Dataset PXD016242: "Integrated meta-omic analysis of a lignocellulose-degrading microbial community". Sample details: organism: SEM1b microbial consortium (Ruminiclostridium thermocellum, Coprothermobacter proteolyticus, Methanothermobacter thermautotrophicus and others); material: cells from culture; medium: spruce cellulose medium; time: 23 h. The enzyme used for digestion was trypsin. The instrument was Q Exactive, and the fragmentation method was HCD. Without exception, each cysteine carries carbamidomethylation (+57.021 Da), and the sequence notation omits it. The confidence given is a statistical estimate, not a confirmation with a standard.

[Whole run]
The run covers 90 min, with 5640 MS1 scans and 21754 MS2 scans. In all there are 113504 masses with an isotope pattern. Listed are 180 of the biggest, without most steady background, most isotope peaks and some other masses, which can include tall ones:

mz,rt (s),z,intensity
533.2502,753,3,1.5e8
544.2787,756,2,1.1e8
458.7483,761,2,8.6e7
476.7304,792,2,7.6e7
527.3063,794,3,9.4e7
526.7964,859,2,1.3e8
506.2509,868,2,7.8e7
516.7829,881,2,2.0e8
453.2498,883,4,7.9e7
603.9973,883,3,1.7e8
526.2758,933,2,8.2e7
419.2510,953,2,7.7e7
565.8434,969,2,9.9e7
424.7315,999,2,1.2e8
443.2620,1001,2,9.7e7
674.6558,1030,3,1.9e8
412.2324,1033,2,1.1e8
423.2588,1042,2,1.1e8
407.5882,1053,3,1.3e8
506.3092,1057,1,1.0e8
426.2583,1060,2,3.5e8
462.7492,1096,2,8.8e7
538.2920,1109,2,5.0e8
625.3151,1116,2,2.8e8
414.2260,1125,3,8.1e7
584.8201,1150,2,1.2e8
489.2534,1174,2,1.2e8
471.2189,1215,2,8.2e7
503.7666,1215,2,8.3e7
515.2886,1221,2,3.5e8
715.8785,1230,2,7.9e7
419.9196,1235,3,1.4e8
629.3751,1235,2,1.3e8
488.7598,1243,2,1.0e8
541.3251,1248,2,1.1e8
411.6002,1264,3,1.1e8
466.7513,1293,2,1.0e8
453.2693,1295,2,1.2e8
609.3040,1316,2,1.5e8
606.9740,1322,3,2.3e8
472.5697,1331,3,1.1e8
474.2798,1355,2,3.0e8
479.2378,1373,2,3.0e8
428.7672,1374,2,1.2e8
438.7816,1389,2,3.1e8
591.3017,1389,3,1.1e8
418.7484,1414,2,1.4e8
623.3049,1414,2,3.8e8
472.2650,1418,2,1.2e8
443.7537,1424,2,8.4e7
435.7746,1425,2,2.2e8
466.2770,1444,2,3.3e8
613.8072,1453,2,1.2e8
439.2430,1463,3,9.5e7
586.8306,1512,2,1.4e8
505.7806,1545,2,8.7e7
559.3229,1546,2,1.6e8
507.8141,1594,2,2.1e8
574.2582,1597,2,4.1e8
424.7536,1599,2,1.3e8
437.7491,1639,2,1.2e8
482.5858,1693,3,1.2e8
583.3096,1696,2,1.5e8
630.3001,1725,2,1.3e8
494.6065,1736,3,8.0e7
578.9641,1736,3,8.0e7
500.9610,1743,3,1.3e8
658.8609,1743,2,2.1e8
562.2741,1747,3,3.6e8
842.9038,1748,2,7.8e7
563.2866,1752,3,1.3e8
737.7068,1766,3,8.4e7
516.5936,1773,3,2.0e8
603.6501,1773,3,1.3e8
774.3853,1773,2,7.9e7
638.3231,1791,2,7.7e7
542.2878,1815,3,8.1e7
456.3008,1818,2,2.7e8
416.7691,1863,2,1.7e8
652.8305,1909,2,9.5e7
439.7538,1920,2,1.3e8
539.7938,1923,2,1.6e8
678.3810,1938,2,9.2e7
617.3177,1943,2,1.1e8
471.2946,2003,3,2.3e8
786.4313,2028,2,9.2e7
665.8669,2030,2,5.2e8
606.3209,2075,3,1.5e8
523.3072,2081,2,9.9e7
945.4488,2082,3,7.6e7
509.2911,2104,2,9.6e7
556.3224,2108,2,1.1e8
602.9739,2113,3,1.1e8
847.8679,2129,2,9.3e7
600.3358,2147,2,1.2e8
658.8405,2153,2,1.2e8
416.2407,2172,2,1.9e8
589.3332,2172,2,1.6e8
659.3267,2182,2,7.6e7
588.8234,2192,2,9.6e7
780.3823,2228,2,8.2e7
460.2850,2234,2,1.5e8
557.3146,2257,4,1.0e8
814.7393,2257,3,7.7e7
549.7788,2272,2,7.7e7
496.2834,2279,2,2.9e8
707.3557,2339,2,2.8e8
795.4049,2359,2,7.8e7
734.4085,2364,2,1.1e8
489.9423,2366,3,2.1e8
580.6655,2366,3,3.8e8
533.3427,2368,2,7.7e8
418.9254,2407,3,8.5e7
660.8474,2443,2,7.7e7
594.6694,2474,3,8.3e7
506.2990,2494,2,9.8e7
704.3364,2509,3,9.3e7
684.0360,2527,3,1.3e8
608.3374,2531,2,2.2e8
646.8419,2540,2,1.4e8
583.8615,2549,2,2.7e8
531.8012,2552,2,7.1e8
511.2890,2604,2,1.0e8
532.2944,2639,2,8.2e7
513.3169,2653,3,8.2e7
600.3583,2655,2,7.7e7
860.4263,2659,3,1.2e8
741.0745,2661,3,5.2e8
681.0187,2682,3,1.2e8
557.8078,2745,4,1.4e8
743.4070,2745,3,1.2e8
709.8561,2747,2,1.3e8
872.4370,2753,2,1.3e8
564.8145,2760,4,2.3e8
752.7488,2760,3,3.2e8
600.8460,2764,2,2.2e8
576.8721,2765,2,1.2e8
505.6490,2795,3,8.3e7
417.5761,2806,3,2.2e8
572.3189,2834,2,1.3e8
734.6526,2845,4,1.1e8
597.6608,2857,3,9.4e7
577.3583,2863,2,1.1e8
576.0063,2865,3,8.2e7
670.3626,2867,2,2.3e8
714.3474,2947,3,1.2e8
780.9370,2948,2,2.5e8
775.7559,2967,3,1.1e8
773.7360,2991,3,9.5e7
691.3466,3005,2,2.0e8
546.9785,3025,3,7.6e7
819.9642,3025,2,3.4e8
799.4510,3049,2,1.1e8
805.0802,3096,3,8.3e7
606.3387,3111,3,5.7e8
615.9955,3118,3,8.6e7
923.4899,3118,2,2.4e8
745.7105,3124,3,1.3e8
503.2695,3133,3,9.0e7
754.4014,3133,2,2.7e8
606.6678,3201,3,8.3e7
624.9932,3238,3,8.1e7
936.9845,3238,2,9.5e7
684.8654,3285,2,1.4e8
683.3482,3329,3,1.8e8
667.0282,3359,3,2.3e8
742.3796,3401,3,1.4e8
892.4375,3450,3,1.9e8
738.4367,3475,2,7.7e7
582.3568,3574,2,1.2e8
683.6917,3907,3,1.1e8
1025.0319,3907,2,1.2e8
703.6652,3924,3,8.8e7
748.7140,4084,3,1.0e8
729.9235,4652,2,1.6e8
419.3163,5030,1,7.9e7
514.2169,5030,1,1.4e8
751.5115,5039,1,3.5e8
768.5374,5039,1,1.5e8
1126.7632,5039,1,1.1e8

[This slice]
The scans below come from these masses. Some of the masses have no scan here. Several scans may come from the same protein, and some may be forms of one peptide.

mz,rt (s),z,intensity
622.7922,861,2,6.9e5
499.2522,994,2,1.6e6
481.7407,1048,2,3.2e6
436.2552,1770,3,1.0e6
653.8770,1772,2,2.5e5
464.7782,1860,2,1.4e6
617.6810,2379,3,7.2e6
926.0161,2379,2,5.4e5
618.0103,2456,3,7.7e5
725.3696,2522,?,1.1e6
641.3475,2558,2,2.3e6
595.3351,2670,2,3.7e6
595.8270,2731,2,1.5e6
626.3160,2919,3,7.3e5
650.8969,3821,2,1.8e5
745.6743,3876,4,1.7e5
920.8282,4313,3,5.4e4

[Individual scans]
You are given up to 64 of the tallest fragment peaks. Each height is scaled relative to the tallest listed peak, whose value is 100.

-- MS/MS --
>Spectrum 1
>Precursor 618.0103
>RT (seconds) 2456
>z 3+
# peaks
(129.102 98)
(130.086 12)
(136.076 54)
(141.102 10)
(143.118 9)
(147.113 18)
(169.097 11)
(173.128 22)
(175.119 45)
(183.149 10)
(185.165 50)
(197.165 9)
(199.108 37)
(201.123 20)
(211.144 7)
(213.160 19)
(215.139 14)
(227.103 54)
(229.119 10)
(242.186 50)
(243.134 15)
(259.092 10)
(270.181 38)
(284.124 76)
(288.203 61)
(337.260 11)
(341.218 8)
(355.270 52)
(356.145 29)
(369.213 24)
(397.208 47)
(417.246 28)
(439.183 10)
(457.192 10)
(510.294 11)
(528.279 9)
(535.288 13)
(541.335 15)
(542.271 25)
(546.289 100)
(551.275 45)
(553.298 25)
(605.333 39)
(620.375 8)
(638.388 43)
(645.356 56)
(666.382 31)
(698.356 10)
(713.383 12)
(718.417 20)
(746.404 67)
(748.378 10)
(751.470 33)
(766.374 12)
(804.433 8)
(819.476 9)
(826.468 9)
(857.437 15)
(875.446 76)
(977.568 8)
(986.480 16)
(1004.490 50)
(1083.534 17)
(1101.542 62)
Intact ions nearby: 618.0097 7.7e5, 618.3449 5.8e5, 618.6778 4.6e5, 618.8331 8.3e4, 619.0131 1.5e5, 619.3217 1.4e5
Top hit: IKIPADLPEETVEQ(+0.98)IR
Confidence: 99%
Alternatives: nothing close
Ion assignments:
| m/z | ion |
|---|---|
| 141.102 | PA-CO internal |
| 169.097 | PA internal |
| 173.128 | TV-CO internal |
| 175.119 | y(1) |
| 183.149 | IP-CO internal |
| 199.108 | PE-CO internal |
| 201.123 | TV internal |
| 211.144 | IP internal |
| 215.139 | Q(+0.98)I-CO internal |
| 227.103 | PE internal |
| 229.119 | DL internal |
| 242.186 | b(2) |
| 243.134 | Q(+0.98)I internal |
| 259.092 | EE internal |
| 284.124 | PAD internal |
| 288.203 | y(2) |
| 337.260 | b(3)-H2O |
| 355.270 | b(3) |
| 356.145 | PEE internal |
| 397.208 | IPAD internal |
| 417.246 | y(3) |
| 457.192 | PEET internal |
| 528.279 | y(4)-H2O |
| 542.271 | y(9)-H2O++ |
| 546.289 | y(4) |
| 551.275 | y(9)++ |
| 620.375 | b(6)-H2O |
| 638.388 | b(6) |
| 645.356 | y(5) |
| 746.404 | y(6) |
| 751.470 | b(7) |
| 857.437 | y(7)-H2O |
| 875.446 | y(7) |
| 977.568 | b(9) |
| 986.480 | y(8)-H2O |
| 1004.490 | y(8) |
| 1083.534 | y(9)-H2O |
| 1101.542 | y(9) |

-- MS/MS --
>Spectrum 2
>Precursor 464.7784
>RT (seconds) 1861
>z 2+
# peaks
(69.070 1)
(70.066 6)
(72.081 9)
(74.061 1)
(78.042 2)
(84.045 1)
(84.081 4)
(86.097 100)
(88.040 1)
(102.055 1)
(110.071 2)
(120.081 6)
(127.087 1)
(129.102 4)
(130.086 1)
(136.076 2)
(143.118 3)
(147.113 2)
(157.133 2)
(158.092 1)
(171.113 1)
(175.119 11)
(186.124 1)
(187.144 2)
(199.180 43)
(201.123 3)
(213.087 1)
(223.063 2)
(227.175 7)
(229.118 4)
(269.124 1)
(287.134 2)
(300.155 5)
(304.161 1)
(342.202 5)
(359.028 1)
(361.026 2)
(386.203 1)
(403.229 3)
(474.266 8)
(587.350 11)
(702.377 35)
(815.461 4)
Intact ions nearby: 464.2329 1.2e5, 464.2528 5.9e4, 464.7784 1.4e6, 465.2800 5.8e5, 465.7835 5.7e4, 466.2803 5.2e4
Top hit: LIDLAVQ(+0.98)R
Confidence: 99%
Alternatives: nothing close
Ion assignments:
| m/z | ion |
|---|---|
| 72.081 | V immonium |
| 86.097 | L/I immonium |
| 88.040 | D immonium |
| 143.118 | AV-CO internal |
| 158.092 | y(1)-NH3 |
| 171.113 | AV internal |
| 175.119 | y(1) |
| 199.180 | a(2) |
| 201.123 | ID-CO internal |
| 227.175 | b(2) |
| 229.118 | ID internal |
| 287.134 | y(2)-NH3 |
| 300.155 | DLA internal |
| 304.161 | y(2) |
| 342.202 | b(3) |
| 386.203 | y(3)-NH3 |
| 403.229 | y(3) |
| 474.266 | y(4) |
| 587.350 | y(5) |
| 702.377 | y(6) |
| 815.461 | y(7) |

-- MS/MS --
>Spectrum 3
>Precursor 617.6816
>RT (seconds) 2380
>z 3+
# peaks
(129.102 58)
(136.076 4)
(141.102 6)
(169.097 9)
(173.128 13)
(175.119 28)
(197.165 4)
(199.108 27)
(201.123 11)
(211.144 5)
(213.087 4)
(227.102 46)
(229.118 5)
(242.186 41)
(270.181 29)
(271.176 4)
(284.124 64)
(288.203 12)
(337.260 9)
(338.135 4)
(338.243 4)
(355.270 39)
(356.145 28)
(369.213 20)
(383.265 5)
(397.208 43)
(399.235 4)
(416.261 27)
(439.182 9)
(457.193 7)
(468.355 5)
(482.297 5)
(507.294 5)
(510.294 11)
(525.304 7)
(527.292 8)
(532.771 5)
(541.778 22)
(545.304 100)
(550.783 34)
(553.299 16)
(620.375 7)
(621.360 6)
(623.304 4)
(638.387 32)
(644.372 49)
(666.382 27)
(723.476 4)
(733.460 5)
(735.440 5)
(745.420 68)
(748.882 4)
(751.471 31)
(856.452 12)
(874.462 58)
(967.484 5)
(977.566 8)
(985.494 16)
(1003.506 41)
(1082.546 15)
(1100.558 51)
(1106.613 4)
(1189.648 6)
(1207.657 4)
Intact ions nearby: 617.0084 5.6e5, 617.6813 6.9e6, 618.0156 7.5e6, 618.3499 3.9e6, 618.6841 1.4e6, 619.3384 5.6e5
Compared with scan 1, this peptide measures about 0.99 Da lighter. Shared peaks include scan 1's b(2), b(3), b(6), b(7), b(9), y(1) and y(2). Shifted by that mass: that scan's y(3) to 416.261, y(4) to 545.304, y(5) to 644.372, y(6) to 745.420, y(7) to 874.462.
Top hit: IKIPADLPEETVEQIR
Confidence: 98%
Alternatives: nothing close
Ion assignments:
| m/z | ion |
|---|---|
| 141.102 | PA-CO internal |
| 169.097 | PA internal |
| 173.128 | TV-CO internal |
| 175.119 | y(1) |
| 199.108 | PE-CO internal |
| 201.123 | TV internal |
| 211.144 | IP internal |
| 227.102 | PE internal |
| 229.118 | DL internal |
| 242.186 | b(2) |
| 271.176 | y(2)-NH3 |
| 284.124 | PAD internal |
| 288.203 | y(2) |
| 337.260 | b(3)-H2O |
| 338.135 | PEE-H2O internal |
| 338.243 | b(3)-NH3 |
| 355.270 | b(3) |
| 356.145 | PEE internal |
| 397.208 | IPAD internal |
| 399.235 | y(3)-NH3 |
| 416.261 | y(3) |
| 457.193 | PEET internal |
| 527.292 | y(4)-H2O |
| 541.778 | y(9)-H2O++ |
| 545.304 | y(4) |
| 550.783 | y(9)++ |
| 620.375 | b(6)-H2O |
| 621.360 | b(6)-NH3 |
| 623.304 | PADLPE internal |
| 638.387 | b(6) |
| 644.372 | y(5) |
| 723.476 | a(7) |
| 733.460 | b(7)-H2O |
| 745.420 | y(6) |
| 748.882 | y(13)++ |
| 751.471 | b(7) |
| 856.452 | y(7)-H2O |
| 874.462 | y(7) |
| 977.566 | b(9) |
| 985.494 | y(8)-H2O |
| 1003.506 | y(8) |
| 1082.546 | y(9)-H2O |
| 1100.558 | y(9) |
| 1106.613 | b(10) |
| 1189.648 | b(11)-H2O |
| 1207.657 | b(11) |

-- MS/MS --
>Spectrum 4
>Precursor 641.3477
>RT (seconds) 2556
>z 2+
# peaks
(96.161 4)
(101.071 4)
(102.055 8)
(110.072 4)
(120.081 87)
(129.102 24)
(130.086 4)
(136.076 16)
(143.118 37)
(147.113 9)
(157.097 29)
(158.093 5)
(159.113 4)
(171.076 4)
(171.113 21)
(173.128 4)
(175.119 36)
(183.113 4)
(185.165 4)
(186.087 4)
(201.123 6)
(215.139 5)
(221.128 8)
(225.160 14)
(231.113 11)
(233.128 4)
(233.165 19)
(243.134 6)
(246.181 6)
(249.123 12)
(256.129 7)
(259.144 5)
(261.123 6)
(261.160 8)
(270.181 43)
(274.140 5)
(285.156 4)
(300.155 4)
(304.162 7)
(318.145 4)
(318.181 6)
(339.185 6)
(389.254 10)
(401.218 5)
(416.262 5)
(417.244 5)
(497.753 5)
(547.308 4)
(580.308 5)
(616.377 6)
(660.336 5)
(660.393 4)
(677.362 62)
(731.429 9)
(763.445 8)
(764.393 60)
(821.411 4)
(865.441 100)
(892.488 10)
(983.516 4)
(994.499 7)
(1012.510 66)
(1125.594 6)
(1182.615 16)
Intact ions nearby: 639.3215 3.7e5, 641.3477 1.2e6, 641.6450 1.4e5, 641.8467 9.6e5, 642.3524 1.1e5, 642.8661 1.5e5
Top hit: VGLFTSPYLER
Confidence: 99%
Alternatives: nothing close
Ion assignments:
| m/z | ion |
|---|---|
| 102.055 | E immonium |
| 120.081 | F immonium |
| 129.102 | a(2) |
| 136.076 | Y immonium |
| 143.118 | GL-CO internal |
| 157.097 | b(2) |
| 158.093 | y(1)-NH3 |
| 171.113 | GL internal |
| 175.119 | y(1) |
| 215.139 | LE-CO internal |
| 221.128 | FT-CO internal |
| 231.113 | FT-H2O internal |
| 233.128 | PY-CO internal |
| 233.165 | LF-CO internal |
| 243.134 | LE internal |
| 249.123 | FT internal |
| 261.123 | PY internal |
| 261.160 | LF internal |
| 270.181 | b(3) |
| 304.162 | y(2) |
| 318.181 | GLF internal |
| 339.185 | y(5)++ |
| 497.753 | y(8)-H2O++ |
| 580.308 | y(4) |
| 660.336 | y(5)-NH3 |
| 677.362 | y(5) |
| 764.393 | y(6) |
| 865.441 | b(8) |
| 994.499 | y(8)-H2O |
| 1012.510 | y(8) |
| 1125.594 | y(9) |
| 1182.615 | y(10) |

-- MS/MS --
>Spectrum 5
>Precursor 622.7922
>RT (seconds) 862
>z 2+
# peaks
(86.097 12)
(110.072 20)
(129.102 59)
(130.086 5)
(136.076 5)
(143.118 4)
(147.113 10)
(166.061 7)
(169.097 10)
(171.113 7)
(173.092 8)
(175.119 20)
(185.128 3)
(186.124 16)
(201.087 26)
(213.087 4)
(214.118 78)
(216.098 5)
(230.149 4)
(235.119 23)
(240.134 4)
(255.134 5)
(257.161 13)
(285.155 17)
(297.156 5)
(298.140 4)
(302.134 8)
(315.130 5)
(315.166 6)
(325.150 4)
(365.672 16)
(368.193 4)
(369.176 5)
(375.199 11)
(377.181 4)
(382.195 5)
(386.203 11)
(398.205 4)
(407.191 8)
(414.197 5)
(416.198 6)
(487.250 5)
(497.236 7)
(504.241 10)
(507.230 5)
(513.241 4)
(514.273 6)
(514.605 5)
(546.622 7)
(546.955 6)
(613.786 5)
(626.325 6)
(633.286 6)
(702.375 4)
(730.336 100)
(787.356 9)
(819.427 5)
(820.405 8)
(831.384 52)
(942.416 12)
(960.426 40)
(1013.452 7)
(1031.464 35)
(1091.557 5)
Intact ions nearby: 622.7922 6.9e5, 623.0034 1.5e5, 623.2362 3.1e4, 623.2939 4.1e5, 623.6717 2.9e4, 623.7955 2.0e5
Top hit: GGVAETPEEAER
Confidence: 99%
Alternatives: nothing close
Ion assignments:
| m/z | ion |
|---|---|
| 143.118 | VA-CO internal |
| 171.113 | VA internal |
| 173.092 | AE-CO internal |
| 175.119 | y(1) |
| 186.124 | a(3) |
| 201.087 | AE internal |
| 214.118 | b(3) |
| 257.161 | a(4) |
| 285.155 | b(4) |
| 302.134 | AET internal |
| 365.672 | y(6)++ |
| 375.199 | y(3) |
| 386.203 | a(5) |
| 407.191 | y(7)-H2O++ |
| 414.197 | b(5) |
| 416.198 | y(7)++ |
| 497.236 | b(6)-H2O |
| 504.241 | y(4) |
| 507.230 | y(9)-H2O++ |
| 613.786 | precursor-H2O++ |
| 633.286 | y(5) |
| 730.336 | y(6) |
| 831.384 | y(7) |
| 942.416 | y(8)-H2O |
| 960.426 | y(8) |
| 1013.452 | y(9)-H2O |
| 1031.464 | y(9) |

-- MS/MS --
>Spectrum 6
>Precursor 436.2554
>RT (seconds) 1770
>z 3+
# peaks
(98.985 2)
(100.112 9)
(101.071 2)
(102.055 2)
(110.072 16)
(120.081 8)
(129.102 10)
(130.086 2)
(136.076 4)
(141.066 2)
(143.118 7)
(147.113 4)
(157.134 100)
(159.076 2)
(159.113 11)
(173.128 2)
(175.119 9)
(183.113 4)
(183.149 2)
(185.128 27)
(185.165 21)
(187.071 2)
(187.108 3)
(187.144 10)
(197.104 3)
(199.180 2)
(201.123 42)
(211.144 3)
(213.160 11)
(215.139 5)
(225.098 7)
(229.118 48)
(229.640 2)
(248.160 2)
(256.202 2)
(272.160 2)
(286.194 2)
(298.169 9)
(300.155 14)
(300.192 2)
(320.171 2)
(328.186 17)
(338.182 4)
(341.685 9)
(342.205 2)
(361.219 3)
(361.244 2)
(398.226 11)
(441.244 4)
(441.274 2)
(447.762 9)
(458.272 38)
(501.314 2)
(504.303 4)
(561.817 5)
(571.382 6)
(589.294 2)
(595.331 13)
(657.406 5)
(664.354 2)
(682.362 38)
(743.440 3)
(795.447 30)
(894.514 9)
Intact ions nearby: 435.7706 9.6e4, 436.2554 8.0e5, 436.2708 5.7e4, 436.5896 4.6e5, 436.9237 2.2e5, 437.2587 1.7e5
Top hit: ALDLVISHPSVR
Confidence: 99%
Alternatives: nothing close
Ion assignments:
| m/z | ion |
|---|---|
| 110.072 | H immonium |
| 157.134 | a(2) |
| 159.113 | SV-CO internal |
| 173.128 | IS-CO internal |
| 175.119 | y(1) |
| 183.113 | IS-H2O internal |
| 185.128 | b(2) |
| 185.165 | LV-CO internal |
| 187.108 | SV internal |
| 197.104 | SH-CO internal |
| 201.123 | IS internal |
| 213.160 | LV internal |
| 225.098 | SH internal |
| 229.118 | LD internal |
| 229.640 | y(4)++ |
| 272.160 | a(3) |
| 298.169 | y(5)++ |
| 300.155 | b(3) |
| 300.192 | VIS internal |
| 320.171 | ISH-H2O internal |
| 328.186 | DLV internal |
| 338.182 | ISH internal |
| 341.685 | y(6)++ |
| 342.205 | LDL internal |
| 361.219 | y(3) |
| 398.226 | y(7)++ |
| 441.244 | y(4)-NH3 |
| 441.274 | LDLV internal |
| 447.762 | y(8)++ |
| 458.272 | y(4) |
| 504.303 | y(9)++ |
| 561.817 | y(10)++ |
| 595.331 | y(5) |
| 664.354 | y(6)-H2O |
| 682.362 | y(6) |
| 795.447 | y(7) |
| 894.514 | y(8) |

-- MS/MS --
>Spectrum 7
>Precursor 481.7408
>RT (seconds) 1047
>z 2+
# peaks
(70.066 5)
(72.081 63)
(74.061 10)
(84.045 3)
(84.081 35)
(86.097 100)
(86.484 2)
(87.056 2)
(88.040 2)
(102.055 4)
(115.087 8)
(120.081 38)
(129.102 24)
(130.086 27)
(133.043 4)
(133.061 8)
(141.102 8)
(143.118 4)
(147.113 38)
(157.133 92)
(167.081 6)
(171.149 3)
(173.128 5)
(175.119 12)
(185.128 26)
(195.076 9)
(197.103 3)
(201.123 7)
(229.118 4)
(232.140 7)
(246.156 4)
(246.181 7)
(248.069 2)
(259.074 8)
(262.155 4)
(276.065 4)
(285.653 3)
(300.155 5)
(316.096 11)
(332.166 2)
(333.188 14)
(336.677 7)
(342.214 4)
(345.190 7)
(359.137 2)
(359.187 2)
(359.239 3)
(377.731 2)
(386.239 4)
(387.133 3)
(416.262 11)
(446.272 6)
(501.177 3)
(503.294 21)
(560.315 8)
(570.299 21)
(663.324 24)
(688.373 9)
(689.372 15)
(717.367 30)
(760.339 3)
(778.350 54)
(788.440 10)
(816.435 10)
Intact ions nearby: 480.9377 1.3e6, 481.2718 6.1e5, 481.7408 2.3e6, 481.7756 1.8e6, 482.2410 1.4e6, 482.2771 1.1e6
Top hit: ALDCSGLAR
Confidence: 99%
Alternatives: nothing close
Ion assignments:
| m/z | ion |
|---|---|
| 86.097 | L/I immonium |
| 88.040 | D immonium |
| 133.043 | C(cam) immonium |
| 157.133 | a(2) |
| 175.119 | y(1) |
| 185.128 | b(2) |
| 201.123 | LD-CO internal |
| 229.118 | LD internal |
| 246.156 | y(2) |
| 248.069 | CS internal |
| 276.065 | DC internal |
| 300.155 | b(3) |
| 332.166 | y(6)++ |
| 342.214 | y(3)-NH3 |
| 359.239 | y(3) |
| 416.262 | y(4) |
| 503.294 | y(5) |
| 663.324 | y(6) |
| 760.339 | y(7)-H2O |
| 778.350 | y(7) |

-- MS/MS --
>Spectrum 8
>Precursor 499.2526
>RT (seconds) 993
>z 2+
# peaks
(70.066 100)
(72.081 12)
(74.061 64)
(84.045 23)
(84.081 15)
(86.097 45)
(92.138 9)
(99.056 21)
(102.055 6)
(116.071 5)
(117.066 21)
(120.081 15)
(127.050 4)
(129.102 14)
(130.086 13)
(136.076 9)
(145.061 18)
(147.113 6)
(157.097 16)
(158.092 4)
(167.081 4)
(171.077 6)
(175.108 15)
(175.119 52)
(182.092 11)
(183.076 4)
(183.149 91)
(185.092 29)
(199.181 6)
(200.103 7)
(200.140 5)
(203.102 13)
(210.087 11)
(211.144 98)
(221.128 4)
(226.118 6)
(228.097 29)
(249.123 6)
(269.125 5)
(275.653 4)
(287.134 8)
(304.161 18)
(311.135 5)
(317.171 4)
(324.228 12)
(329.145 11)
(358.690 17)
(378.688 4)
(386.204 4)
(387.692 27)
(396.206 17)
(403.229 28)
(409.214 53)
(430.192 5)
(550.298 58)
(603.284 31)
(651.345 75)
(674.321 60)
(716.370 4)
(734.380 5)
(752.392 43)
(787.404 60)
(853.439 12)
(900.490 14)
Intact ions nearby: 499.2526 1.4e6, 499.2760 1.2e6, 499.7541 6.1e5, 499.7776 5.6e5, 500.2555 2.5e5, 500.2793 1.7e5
Top hit: GSTTTFVER
Confidence: 99%
Alternatives: nothing close
Ion assignments:
| m/z | ion |
|---|---|
| 72.081 | V immonium |
| 74.061 | T immonium |
| 84.045 | E-H2O immonium |
| 102.055 | E immonium |
| 117.066 | a(2) |
| 120.081 | F immonium |
| 127.050 | b(2)-H2O |
| 145.061 | b(2) |
| 158.092 | y(1)-NH3 |
| 175.119 | y(1) |
| 228.097 | b(3)-H2O |
| 275.653 | y(4)++ |
| 287.134 | y(2)-NH3 |
| 304.161 | y(2) |
| 317.171 | y(5)-H2O++ |
| 329.145 | b(4)-H2O |
| 386.204 | y(3)-NH3 |
| 403.229 | y(3) |
| 430.192 | b(5)-H2O |
| 550.298 | y(4) |
| 651.345 | y(5) |
| 734.380 | y(6)-H2O |
| 752.392 | y(6) |
| 853.439 | y(7) |

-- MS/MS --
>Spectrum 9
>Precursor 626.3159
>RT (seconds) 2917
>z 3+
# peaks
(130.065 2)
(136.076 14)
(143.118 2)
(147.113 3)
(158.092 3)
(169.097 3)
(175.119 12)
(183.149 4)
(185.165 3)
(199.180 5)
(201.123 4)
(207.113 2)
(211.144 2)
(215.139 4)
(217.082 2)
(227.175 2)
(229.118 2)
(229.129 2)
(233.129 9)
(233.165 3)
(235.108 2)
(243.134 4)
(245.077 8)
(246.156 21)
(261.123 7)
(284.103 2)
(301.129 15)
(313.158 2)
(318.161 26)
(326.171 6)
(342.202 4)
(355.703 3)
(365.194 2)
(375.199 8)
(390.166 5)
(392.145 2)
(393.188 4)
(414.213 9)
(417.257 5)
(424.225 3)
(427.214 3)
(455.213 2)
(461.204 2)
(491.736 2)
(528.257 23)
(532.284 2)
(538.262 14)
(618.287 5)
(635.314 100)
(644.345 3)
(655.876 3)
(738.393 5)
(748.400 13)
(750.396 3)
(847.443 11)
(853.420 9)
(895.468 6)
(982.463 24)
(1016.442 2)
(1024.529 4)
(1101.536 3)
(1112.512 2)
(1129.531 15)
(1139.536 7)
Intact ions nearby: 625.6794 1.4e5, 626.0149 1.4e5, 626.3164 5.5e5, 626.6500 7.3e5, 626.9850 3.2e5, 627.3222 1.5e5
Top hit: YHINPLDEFLPYEAR
Confidence: 99%
Alternatives: nothing close
Ion assignments:
| m/z | ion |
|---|---|
| 136.076 | Y immonium |
| 158.092 | y(1)-NH3 |
| 175.119 | y(1) |
| 183.149 | PL-CO internal |
| 201.123 | LD-CO internal |
| 211.144 | PL internal |
| 217.082 | DE-CO internal |
| 229.118 | LD internal |
| 229.129 | y(2)-NH3 |
| 245.077 | DE internal |
| 246.156 | y(2) |
| 261.123 | y(4)-NH3++ |
| 301.129 | b(2) |
| 313.158 | b(5)++ |
| 318.161 | y(5)++ |
| 326.171 | PLD internal |
| 365.194 | HIN internal |
| 375.199 | y(3) |
| 390.166 | PYE internal |
| 392.145 | DEF internal |
| 414.213 | b(3) |
| 427.214 | b(7)++ |
| 455.213 | PLDE internal |
| 461.204 | PYEA internal |
| 491.736 | b(8)++ |
| 528.257 | b(4) |
| 538.262 | y(4) |
| 618.287 | y(5)-NH3 |
| 635.314 | y(5) |
| 738.393 | b(6) |
| 748.400 | y(6) |
| 853.420 | b(7) |
| 895.468 | y(7) |
| 982.463 | b(8) |
| 1101.536 | a(9) |
| 1112.512 | b(9)-NH3 |
| 1129.531 | b(9) |
| 1139.536 | y(9) |

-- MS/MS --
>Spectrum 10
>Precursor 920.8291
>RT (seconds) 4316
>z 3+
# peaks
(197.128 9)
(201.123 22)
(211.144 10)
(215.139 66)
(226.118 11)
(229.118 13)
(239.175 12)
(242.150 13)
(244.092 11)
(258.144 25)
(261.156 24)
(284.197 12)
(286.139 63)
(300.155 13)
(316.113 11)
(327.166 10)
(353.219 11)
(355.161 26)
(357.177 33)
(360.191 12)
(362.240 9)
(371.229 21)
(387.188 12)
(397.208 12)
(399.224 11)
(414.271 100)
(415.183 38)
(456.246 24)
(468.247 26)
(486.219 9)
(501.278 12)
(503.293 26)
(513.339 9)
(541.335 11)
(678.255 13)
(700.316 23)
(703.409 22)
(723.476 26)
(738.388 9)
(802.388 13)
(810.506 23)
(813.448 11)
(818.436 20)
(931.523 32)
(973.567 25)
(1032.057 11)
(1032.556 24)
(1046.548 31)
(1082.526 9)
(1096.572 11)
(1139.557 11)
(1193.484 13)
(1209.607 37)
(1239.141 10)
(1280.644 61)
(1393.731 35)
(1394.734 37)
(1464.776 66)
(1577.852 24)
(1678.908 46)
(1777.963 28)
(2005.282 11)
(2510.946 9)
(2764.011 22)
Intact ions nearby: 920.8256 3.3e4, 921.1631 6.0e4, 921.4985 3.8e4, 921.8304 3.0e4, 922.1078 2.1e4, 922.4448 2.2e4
Top hit: AVIDGLEADVVTLALAYDIDSINKNK
Confidence: 99%
Alternatives: nothing close
Ion assignments:
| m/z | ion |
|---|---|
| 261.156 | y(2) |
| 284.197 | b(3) |
| 286.139 | IDG internal |
| 300.155 | GLE internal |
| 316.113 | EAD internal |
| 371.229 | a(4) |
| 399.224 | b(4) |
| 415.183 | DGLE internal |
| 456.246 | b(5) |
| 503.293 | y(4) |
| 703.409 | y(6) |
| 818.436 | y(7) |
| 931.523 | y(8) |
| 1032.057 | y(19)++ |
| 1032.556 | y(19)++ isotope |
| 1046.548 | y(9) |
| 1096.572 | y(20)++ |
| 1209.607 | y(10) |
| 1239.141 | y(23)++ |
| 1280.644 | y(11) |
| 1393.731 | y(12) |
| 1394.734 | y(12) isotope |
| 1464.776 | y(13) |
| 1577.852 | y(14) |
| 1678.908 | y(15) |
| 1777.963 | y(16) |

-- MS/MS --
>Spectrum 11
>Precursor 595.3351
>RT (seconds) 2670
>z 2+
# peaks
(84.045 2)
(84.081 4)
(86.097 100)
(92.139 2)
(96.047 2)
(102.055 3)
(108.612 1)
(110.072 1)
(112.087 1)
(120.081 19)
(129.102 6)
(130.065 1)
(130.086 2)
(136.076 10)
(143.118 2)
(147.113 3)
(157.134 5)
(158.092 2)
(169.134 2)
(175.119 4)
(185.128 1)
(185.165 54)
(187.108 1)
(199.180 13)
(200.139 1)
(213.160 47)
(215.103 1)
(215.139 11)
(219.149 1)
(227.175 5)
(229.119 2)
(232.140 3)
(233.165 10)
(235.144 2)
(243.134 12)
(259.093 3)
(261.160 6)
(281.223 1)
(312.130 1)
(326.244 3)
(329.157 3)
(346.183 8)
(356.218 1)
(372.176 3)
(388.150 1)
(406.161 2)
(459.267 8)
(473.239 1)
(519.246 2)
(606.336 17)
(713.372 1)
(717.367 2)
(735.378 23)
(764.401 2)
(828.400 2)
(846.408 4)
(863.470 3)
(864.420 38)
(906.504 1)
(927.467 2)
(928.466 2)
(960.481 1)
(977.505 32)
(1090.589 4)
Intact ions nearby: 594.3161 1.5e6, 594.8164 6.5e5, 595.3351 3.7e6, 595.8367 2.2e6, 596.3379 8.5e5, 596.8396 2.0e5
Top hit: VLIEEFINGR
Confidence: 99%
Alternatives: nothing close
Ion assignments:
| m/z | ion |
|---|---|
| 84.045 | E-H2O immonium |
| 86.097 | L/I immonium |
| 102.055 | E immonium |
| 112.087 | R-NH3 immonium |
| 120.081 | F immonium |
| 158.092 | y(1)-NH3 |
| 175.119 | y(1) |
| 185.165 | a(2) |
| 199.180 | LI-CO internal |
| 213.160 | b(2) |
| 215.139 | IE-CO internal |
| 227.175 | LI internal |
| 232.140 | y(2) |
| 233.165 | FI-CO internal |
| 243.134 | IE internal |
| 259.093 | EE internal |
| 261.160 | FI internal |
| 326.244 | b(3) |
| 329.157 | y(3)-NH3 |
| 346.183 | y(3) |
| 356.218 | LIE internal |
| 372.176 | IEE internal |
| 388.150 | EEF-H2O internal |
| 406.161 | EEF internal |
| 459.267 | y(4) |
| 519.246 | IEEF internal |
| 606.336 | y(5) |
| 717.367 | y(6)-H2O |
| 735.378 | y(6) |
| 846.408 | y(7)-H2O |
| 864.420 | y(7) |
| 960.481 | y(8)-NH3 |
| 977.505 | y(8) |
| 1090.589 | y(9) |

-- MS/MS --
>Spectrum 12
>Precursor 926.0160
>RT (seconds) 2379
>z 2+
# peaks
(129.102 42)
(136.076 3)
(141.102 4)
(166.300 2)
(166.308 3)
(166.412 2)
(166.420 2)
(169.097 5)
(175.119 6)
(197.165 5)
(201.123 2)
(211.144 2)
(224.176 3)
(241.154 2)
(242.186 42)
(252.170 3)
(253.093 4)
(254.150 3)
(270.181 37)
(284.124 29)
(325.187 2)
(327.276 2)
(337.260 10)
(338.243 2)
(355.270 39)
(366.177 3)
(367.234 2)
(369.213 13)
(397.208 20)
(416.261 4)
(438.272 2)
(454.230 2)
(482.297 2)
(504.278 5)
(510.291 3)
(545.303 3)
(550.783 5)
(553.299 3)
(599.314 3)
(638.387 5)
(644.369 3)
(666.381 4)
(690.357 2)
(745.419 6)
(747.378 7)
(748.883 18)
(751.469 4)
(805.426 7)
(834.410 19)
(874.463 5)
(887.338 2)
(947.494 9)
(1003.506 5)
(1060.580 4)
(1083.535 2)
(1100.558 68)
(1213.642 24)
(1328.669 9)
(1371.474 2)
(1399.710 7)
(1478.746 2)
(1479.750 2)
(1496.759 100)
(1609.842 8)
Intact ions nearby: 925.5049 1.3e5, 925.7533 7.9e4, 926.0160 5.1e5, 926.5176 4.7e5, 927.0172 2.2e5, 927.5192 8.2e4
The same neutral mass as scan 3, at another charge and at about the same time. The peaks in common include that scan's y(4), y(5), y(6), y(7), y(8), y(9), y(9)++ and y(13)++.
Top hit: IKIPADLPEETVEQIR
Confidence: 99%
Alternatives: nothing close
Ion assignments:
| m/z | ion |
|---|---|
| 141.102 | PA-CO internal |
| 169.097 | PA internal |
| 175.119 | y(1) |
| 201.123 | TV internal |
| 211.144 | IP internal |
| 224.176 | b(2)-H2O |
| 242.186 | b(2) |
| 284.124 | PAD internal |
| 327.276 | a(3) |
| 337.260 | b(3)-H2O |
| 338.243 | b(3)-NH3 |
| 355.270 | b(3) |
| 397.208 | IPAD internal |
| 416.261 | y(3) |
| 545.303 | y(4) |
| 550.783 | y(9)++ |
| 638.387 | b(6) |
| 644.369 | y(5) |
| 745.419 | y(6) |
| 748.883 | y(13)++ |
| 751.469 | b(7) |
| 805.426 | y(14)++ |
| 874.463 | y(7) |
| 1003.506 | y(8) |
| 1083.535 | y(9)-NH3 |
| 1100.558 | y(9) |
| 1213.642 | y(10) |
| 1328.669 | y(11) |
| 1399.710 | y(12) |
| 1478.746 | y(13)-H2O |
| 1479.750 | y(13)-H2O isotope |
| 1496.759 | y(13) |
| 1609.842 | y(14) |

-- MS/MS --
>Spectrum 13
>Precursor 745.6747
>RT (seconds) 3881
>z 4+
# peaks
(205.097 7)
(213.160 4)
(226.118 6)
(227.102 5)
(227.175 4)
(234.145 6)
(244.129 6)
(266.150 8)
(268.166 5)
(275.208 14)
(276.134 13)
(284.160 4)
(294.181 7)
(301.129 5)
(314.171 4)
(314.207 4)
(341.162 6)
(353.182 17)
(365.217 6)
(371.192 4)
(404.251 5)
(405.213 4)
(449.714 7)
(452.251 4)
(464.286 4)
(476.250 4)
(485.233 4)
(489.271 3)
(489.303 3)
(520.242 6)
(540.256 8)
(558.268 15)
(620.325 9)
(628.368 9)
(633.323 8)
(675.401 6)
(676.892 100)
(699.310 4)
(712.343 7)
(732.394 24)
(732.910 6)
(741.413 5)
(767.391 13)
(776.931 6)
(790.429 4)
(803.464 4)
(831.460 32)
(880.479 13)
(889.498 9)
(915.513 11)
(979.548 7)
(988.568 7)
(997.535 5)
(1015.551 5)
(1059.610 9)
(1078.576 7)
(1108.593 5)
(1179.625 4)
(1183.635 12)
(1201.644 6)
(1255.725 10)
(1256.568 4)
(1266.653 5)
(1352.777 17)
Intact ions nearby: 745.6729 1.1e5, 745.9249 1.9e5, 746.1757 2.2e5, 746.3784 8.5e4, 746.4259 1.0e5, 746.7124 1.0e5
Top hit: DKFEIVVPSVSILAEPPVAVVDSVVDKK
Confidence: 99%
Alternatives: nothing close
Ion assignments:
| m/z | ion |
|---|---|
| 213.160 | IV internal |
| 226.118 | b(2)-H2O |
| 227.102 | b(2)-NH3 |
| 227.175 | IL internal |
| 244.129 | b(2) |
| 266.150 | VPS-H2O internal |
| 268.166 | PVA internal |
| 275.208 | y(2) |
| 284.160 | VPS internal |
| 294.181 | PPV internal |
| 314.171 | LAE internal |
| 314.207 | SIL internal |
| 365.217 | PPVA internal |
| 371.192 | PSVS internal |
| 405.213 | KFE internal |
| 464.286 | PPVAV internal |
| 489.271 | FEIV internal |
| 489.303 | y(4) |
| 520.242 | b(4) |
| 628.368 | y(12)++ |
| 633.323 | b(5) |
| 675.401 | y(6) |
| 676.892 | y(13)++ |
| 732.394 | b(6) |
| 741.413 | y(14)++ |
| 776.931 | y(15)++ |
| 790.429 | y(7) |
| 803.464 | a(7) |
| 831.460 | b(7) |
| 889.498 | y(8) |
| 988.568 | y(9) |
| 997.535 | b(9)-H2O |
| 1015.551 | b(9) |
| 1059.610 | y(10) |
| 1183.635 | b(11)-H2O |
| 1201.644 | b(11) |
| 1255.725 | y(12) |
| 1352.777 | y(13) |

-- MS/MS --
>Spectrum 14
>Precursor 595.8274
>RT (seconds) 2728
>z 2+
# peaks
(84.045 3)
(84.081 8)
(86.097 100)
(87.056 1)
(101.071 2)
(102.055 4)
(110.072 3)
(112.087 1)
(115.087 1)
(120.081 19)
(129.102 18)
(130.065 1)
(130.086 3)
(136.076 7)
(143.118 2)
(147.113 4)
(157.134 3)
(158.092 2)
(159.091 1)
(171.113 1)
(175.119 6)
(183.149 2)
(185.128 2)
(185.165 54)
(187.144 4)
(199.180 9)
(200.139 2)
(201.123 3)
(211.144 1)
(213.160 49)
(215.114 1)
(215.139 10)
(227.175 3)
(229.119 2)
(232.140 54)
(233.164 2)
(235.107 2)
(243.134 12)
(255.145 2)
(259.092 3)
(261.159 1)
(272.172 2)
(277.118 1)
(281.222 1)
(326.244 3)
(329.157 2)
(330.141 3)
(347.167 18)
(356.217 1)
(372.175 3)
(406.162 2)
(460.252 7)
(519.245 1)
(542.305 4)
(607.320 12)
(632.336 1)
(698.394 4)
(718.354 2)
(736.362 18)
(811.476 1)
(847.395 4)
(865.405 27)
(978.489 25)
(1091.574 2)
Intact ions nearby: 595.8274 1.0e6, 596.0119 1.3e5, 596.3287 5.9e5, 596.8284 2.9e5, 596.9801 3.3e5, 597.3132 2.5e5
Relative to scan 11, the neutral mass is about 0.98 Da heavier. Shared peaks include scan 11's b(2), b(3), y(1) and y(2). Shifted by that mass: scan 11's y(3) to 347.167, y(4) to 460.252, y(5) to 607.320, y(6) to 736.362, y(7) to 865.405.
Top hit: VLIEEFIN(+0.98)GR
Confidence: 99%
Alternatives: nothing close
Ion assignments:
| m/z | ion |
|---|---|
| 84.045 | E-H2O immonium |
| 86.097 | L/I immonium |
| 102.055 | E immonium |
| 112.087 | R-NH3 immonium |
| 120.081 | F immonium |
| 158.092 | y(1)-NH3 |
| 175.119 | y(1) |
| 185.165 | a(2) |
| 199.180 | LI-CO internal |
| 201.123 | IN(+0.98)-CO internal |
| 213.160 | b(2) |
| 215.114 | y(2)-NH3 |
| 215.139 | IE-CO internal |
| 227.175 | LI internal |
| 229.119 | IN(+0.98) internal |
| 232.140 | y(2) |
| 233.164 | FI-CO internal |
| 243.134 | IE internal |
| 259.092 | EE internal |
| 261.159 | FI internal |
| 277.118 | EF internal |
| 326.244 | b(3) |
| 329.157 | y(3)-H2O |
| 330.141 | y(3)-NH3 |
| 347.167 | y(3) |
| 356.217 | LIE internal |
| 372.175 | IEE internal |
| 406.162 | EEF internal |
| 460.252 | y(4) |
| 519.245 | IEEF internal |
| 607.320 | y(5) |
| 718.354 | y(6)-H2O |
| 736.362 | y(6) |
| 847.395 | y(7)-H2O |
| 865.405 | y(7) |
| 978.489 | y(8) |
| 1091.574 | y(9) |

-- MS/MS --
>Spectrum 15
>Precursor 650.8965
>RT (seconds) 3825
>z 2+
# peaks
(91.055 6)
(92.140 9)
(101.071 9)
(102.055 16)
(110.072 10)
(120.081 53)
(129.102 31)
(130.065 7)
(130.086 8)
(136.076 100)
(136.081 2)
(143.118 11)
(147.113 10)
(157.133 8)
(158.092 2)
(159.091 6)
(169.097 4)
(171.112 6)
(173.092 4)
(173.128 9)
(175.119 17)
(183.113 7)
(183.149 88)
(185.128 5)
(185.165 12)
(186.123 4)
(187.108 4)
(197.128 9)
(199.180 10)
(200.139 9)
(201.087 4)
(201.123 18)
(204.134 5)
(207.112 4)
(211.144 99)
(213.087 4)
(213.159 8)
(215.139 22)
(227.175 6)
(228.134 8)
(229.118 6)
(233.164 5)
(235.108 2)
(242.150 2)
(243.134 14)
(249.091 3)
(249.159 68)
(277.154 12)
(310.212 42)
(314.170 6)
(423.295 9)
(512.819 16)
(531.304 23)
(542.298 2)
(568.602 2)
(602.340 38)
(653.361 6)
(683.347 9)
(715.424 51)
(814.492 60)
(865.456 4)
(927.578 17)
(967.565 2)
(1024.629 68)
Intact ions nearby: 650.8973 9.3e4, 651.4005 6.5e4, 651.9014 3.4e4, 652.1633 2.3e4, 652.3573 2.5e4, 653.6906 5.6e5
Top hit: YIPLVLAGWLR
Confidence: 99%
Alternatives: nothing close
Ion assignments:
| m/z | ion |
|---|---|
| 136.076 | Y immonium |
| 157.133 | LA-CO internal |
| 158.092 | y(1)-NH3 |
| 159.091 | W immonium |
| 175.119 | y(1) |
| 183.149 | IP-CO internal |
| 185.128 | LA internal |
| 185.165 | LV-CO internal |
| 211.144 | IP internal |
| 213.159 | LV internal |
| 242.150 | LAG internal |
| 249.159 | a(2) |
| 277.154 | b(2) |
| 310.212 | PLV internal |
| 423.295 | IPLV internal |
| 512.819 | y(9)++ |
| 531.304 | y(4) |
| 602.340 | y(5) |
| 715.424 | y(6) |
| 814.492 | y(7) |
| 927.578 | y(8) |
| 1024.629 | y(9) |

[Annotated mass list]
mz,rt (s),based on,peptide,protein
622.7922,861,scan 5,GGVAETPEEAER,sucC
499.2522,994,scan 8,GSTTTFVER,"Sulfate ABC transporter, periplasmic sulfate-binding protein (A3DIF4)"
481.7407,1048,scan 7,ALDCSGLAR,ddl
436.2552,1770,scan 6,ALDLVISHPSVR,sucC
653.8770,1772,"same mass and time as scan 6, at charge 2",ALDLVISHPSVR,sucC
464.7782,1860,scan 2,LIDLAVQ(+0.98)R,ddl
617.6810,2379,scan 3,IKIPADLPEETVEQIR,ddl
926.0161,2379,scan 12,IKIPADLPEETVEQIR,ddl
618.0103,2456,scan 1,IKIPADLPEETVEQ(+0.98)IR,ddl
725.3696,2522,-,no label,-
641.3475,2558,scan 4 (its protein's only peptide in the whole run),VGLFTSPYLER,Dihydrofolate synthase/folylpolyglutamate synthase (A0A1H3BCX9) (rests on one peptide)
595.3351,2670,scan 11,VLIEEFINGR,ddl
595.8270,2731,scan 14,VLIEEFIN(+0.98)GR,ddl
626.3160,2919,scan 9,YHINPLDEFLPYEAR,sucC
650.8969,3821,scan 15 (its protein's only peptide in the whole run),YIPLVLAGWLR,Oxidoreductase (L7VK05) (rests on one peptide)
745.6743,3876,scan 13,DKFEIVVPSVSILAEPPVAVVDSVVDKK,"Sulfate ABC transporter, periplasmic sulfate-binding protein (A3DIF4)"
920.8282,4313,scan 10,AVIDGLEADVVTLALAYDIDSINKNK,"Sulfate ABC transporter, periplasmic sulfate-binding protein (A3DIF4)"

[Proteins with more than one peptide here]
- Scans 1, 2, 3, 7, 11, 12 and 14: 4 peptides of D-alanine--D-alanine ligase (ddl, A3DGS7, Acetivibrio thermocellus). These scans cover residues 231-240, 280-295, 304-312 and 359-366 of its 376 residues.
- Scans 5, 6 and 9: 3 peptides of Succinate--CoA ligase [ADP-forming] subunit beta (sucC, O27115, Methanothermobacter thermautotrophicus). These scans cover residues 22-33, 138-152 and 280-291 of its 365 residues.
- Scans 8, 10 and 13: 3 peptides of Sulfate ABC transporter, periplasmic sulfate-binding protein (Cthe_2531, A3DIF4, Acetivibrio thermocellus). These scans cover residues 95-120, 220-228 and 251-278 of its 356 residues.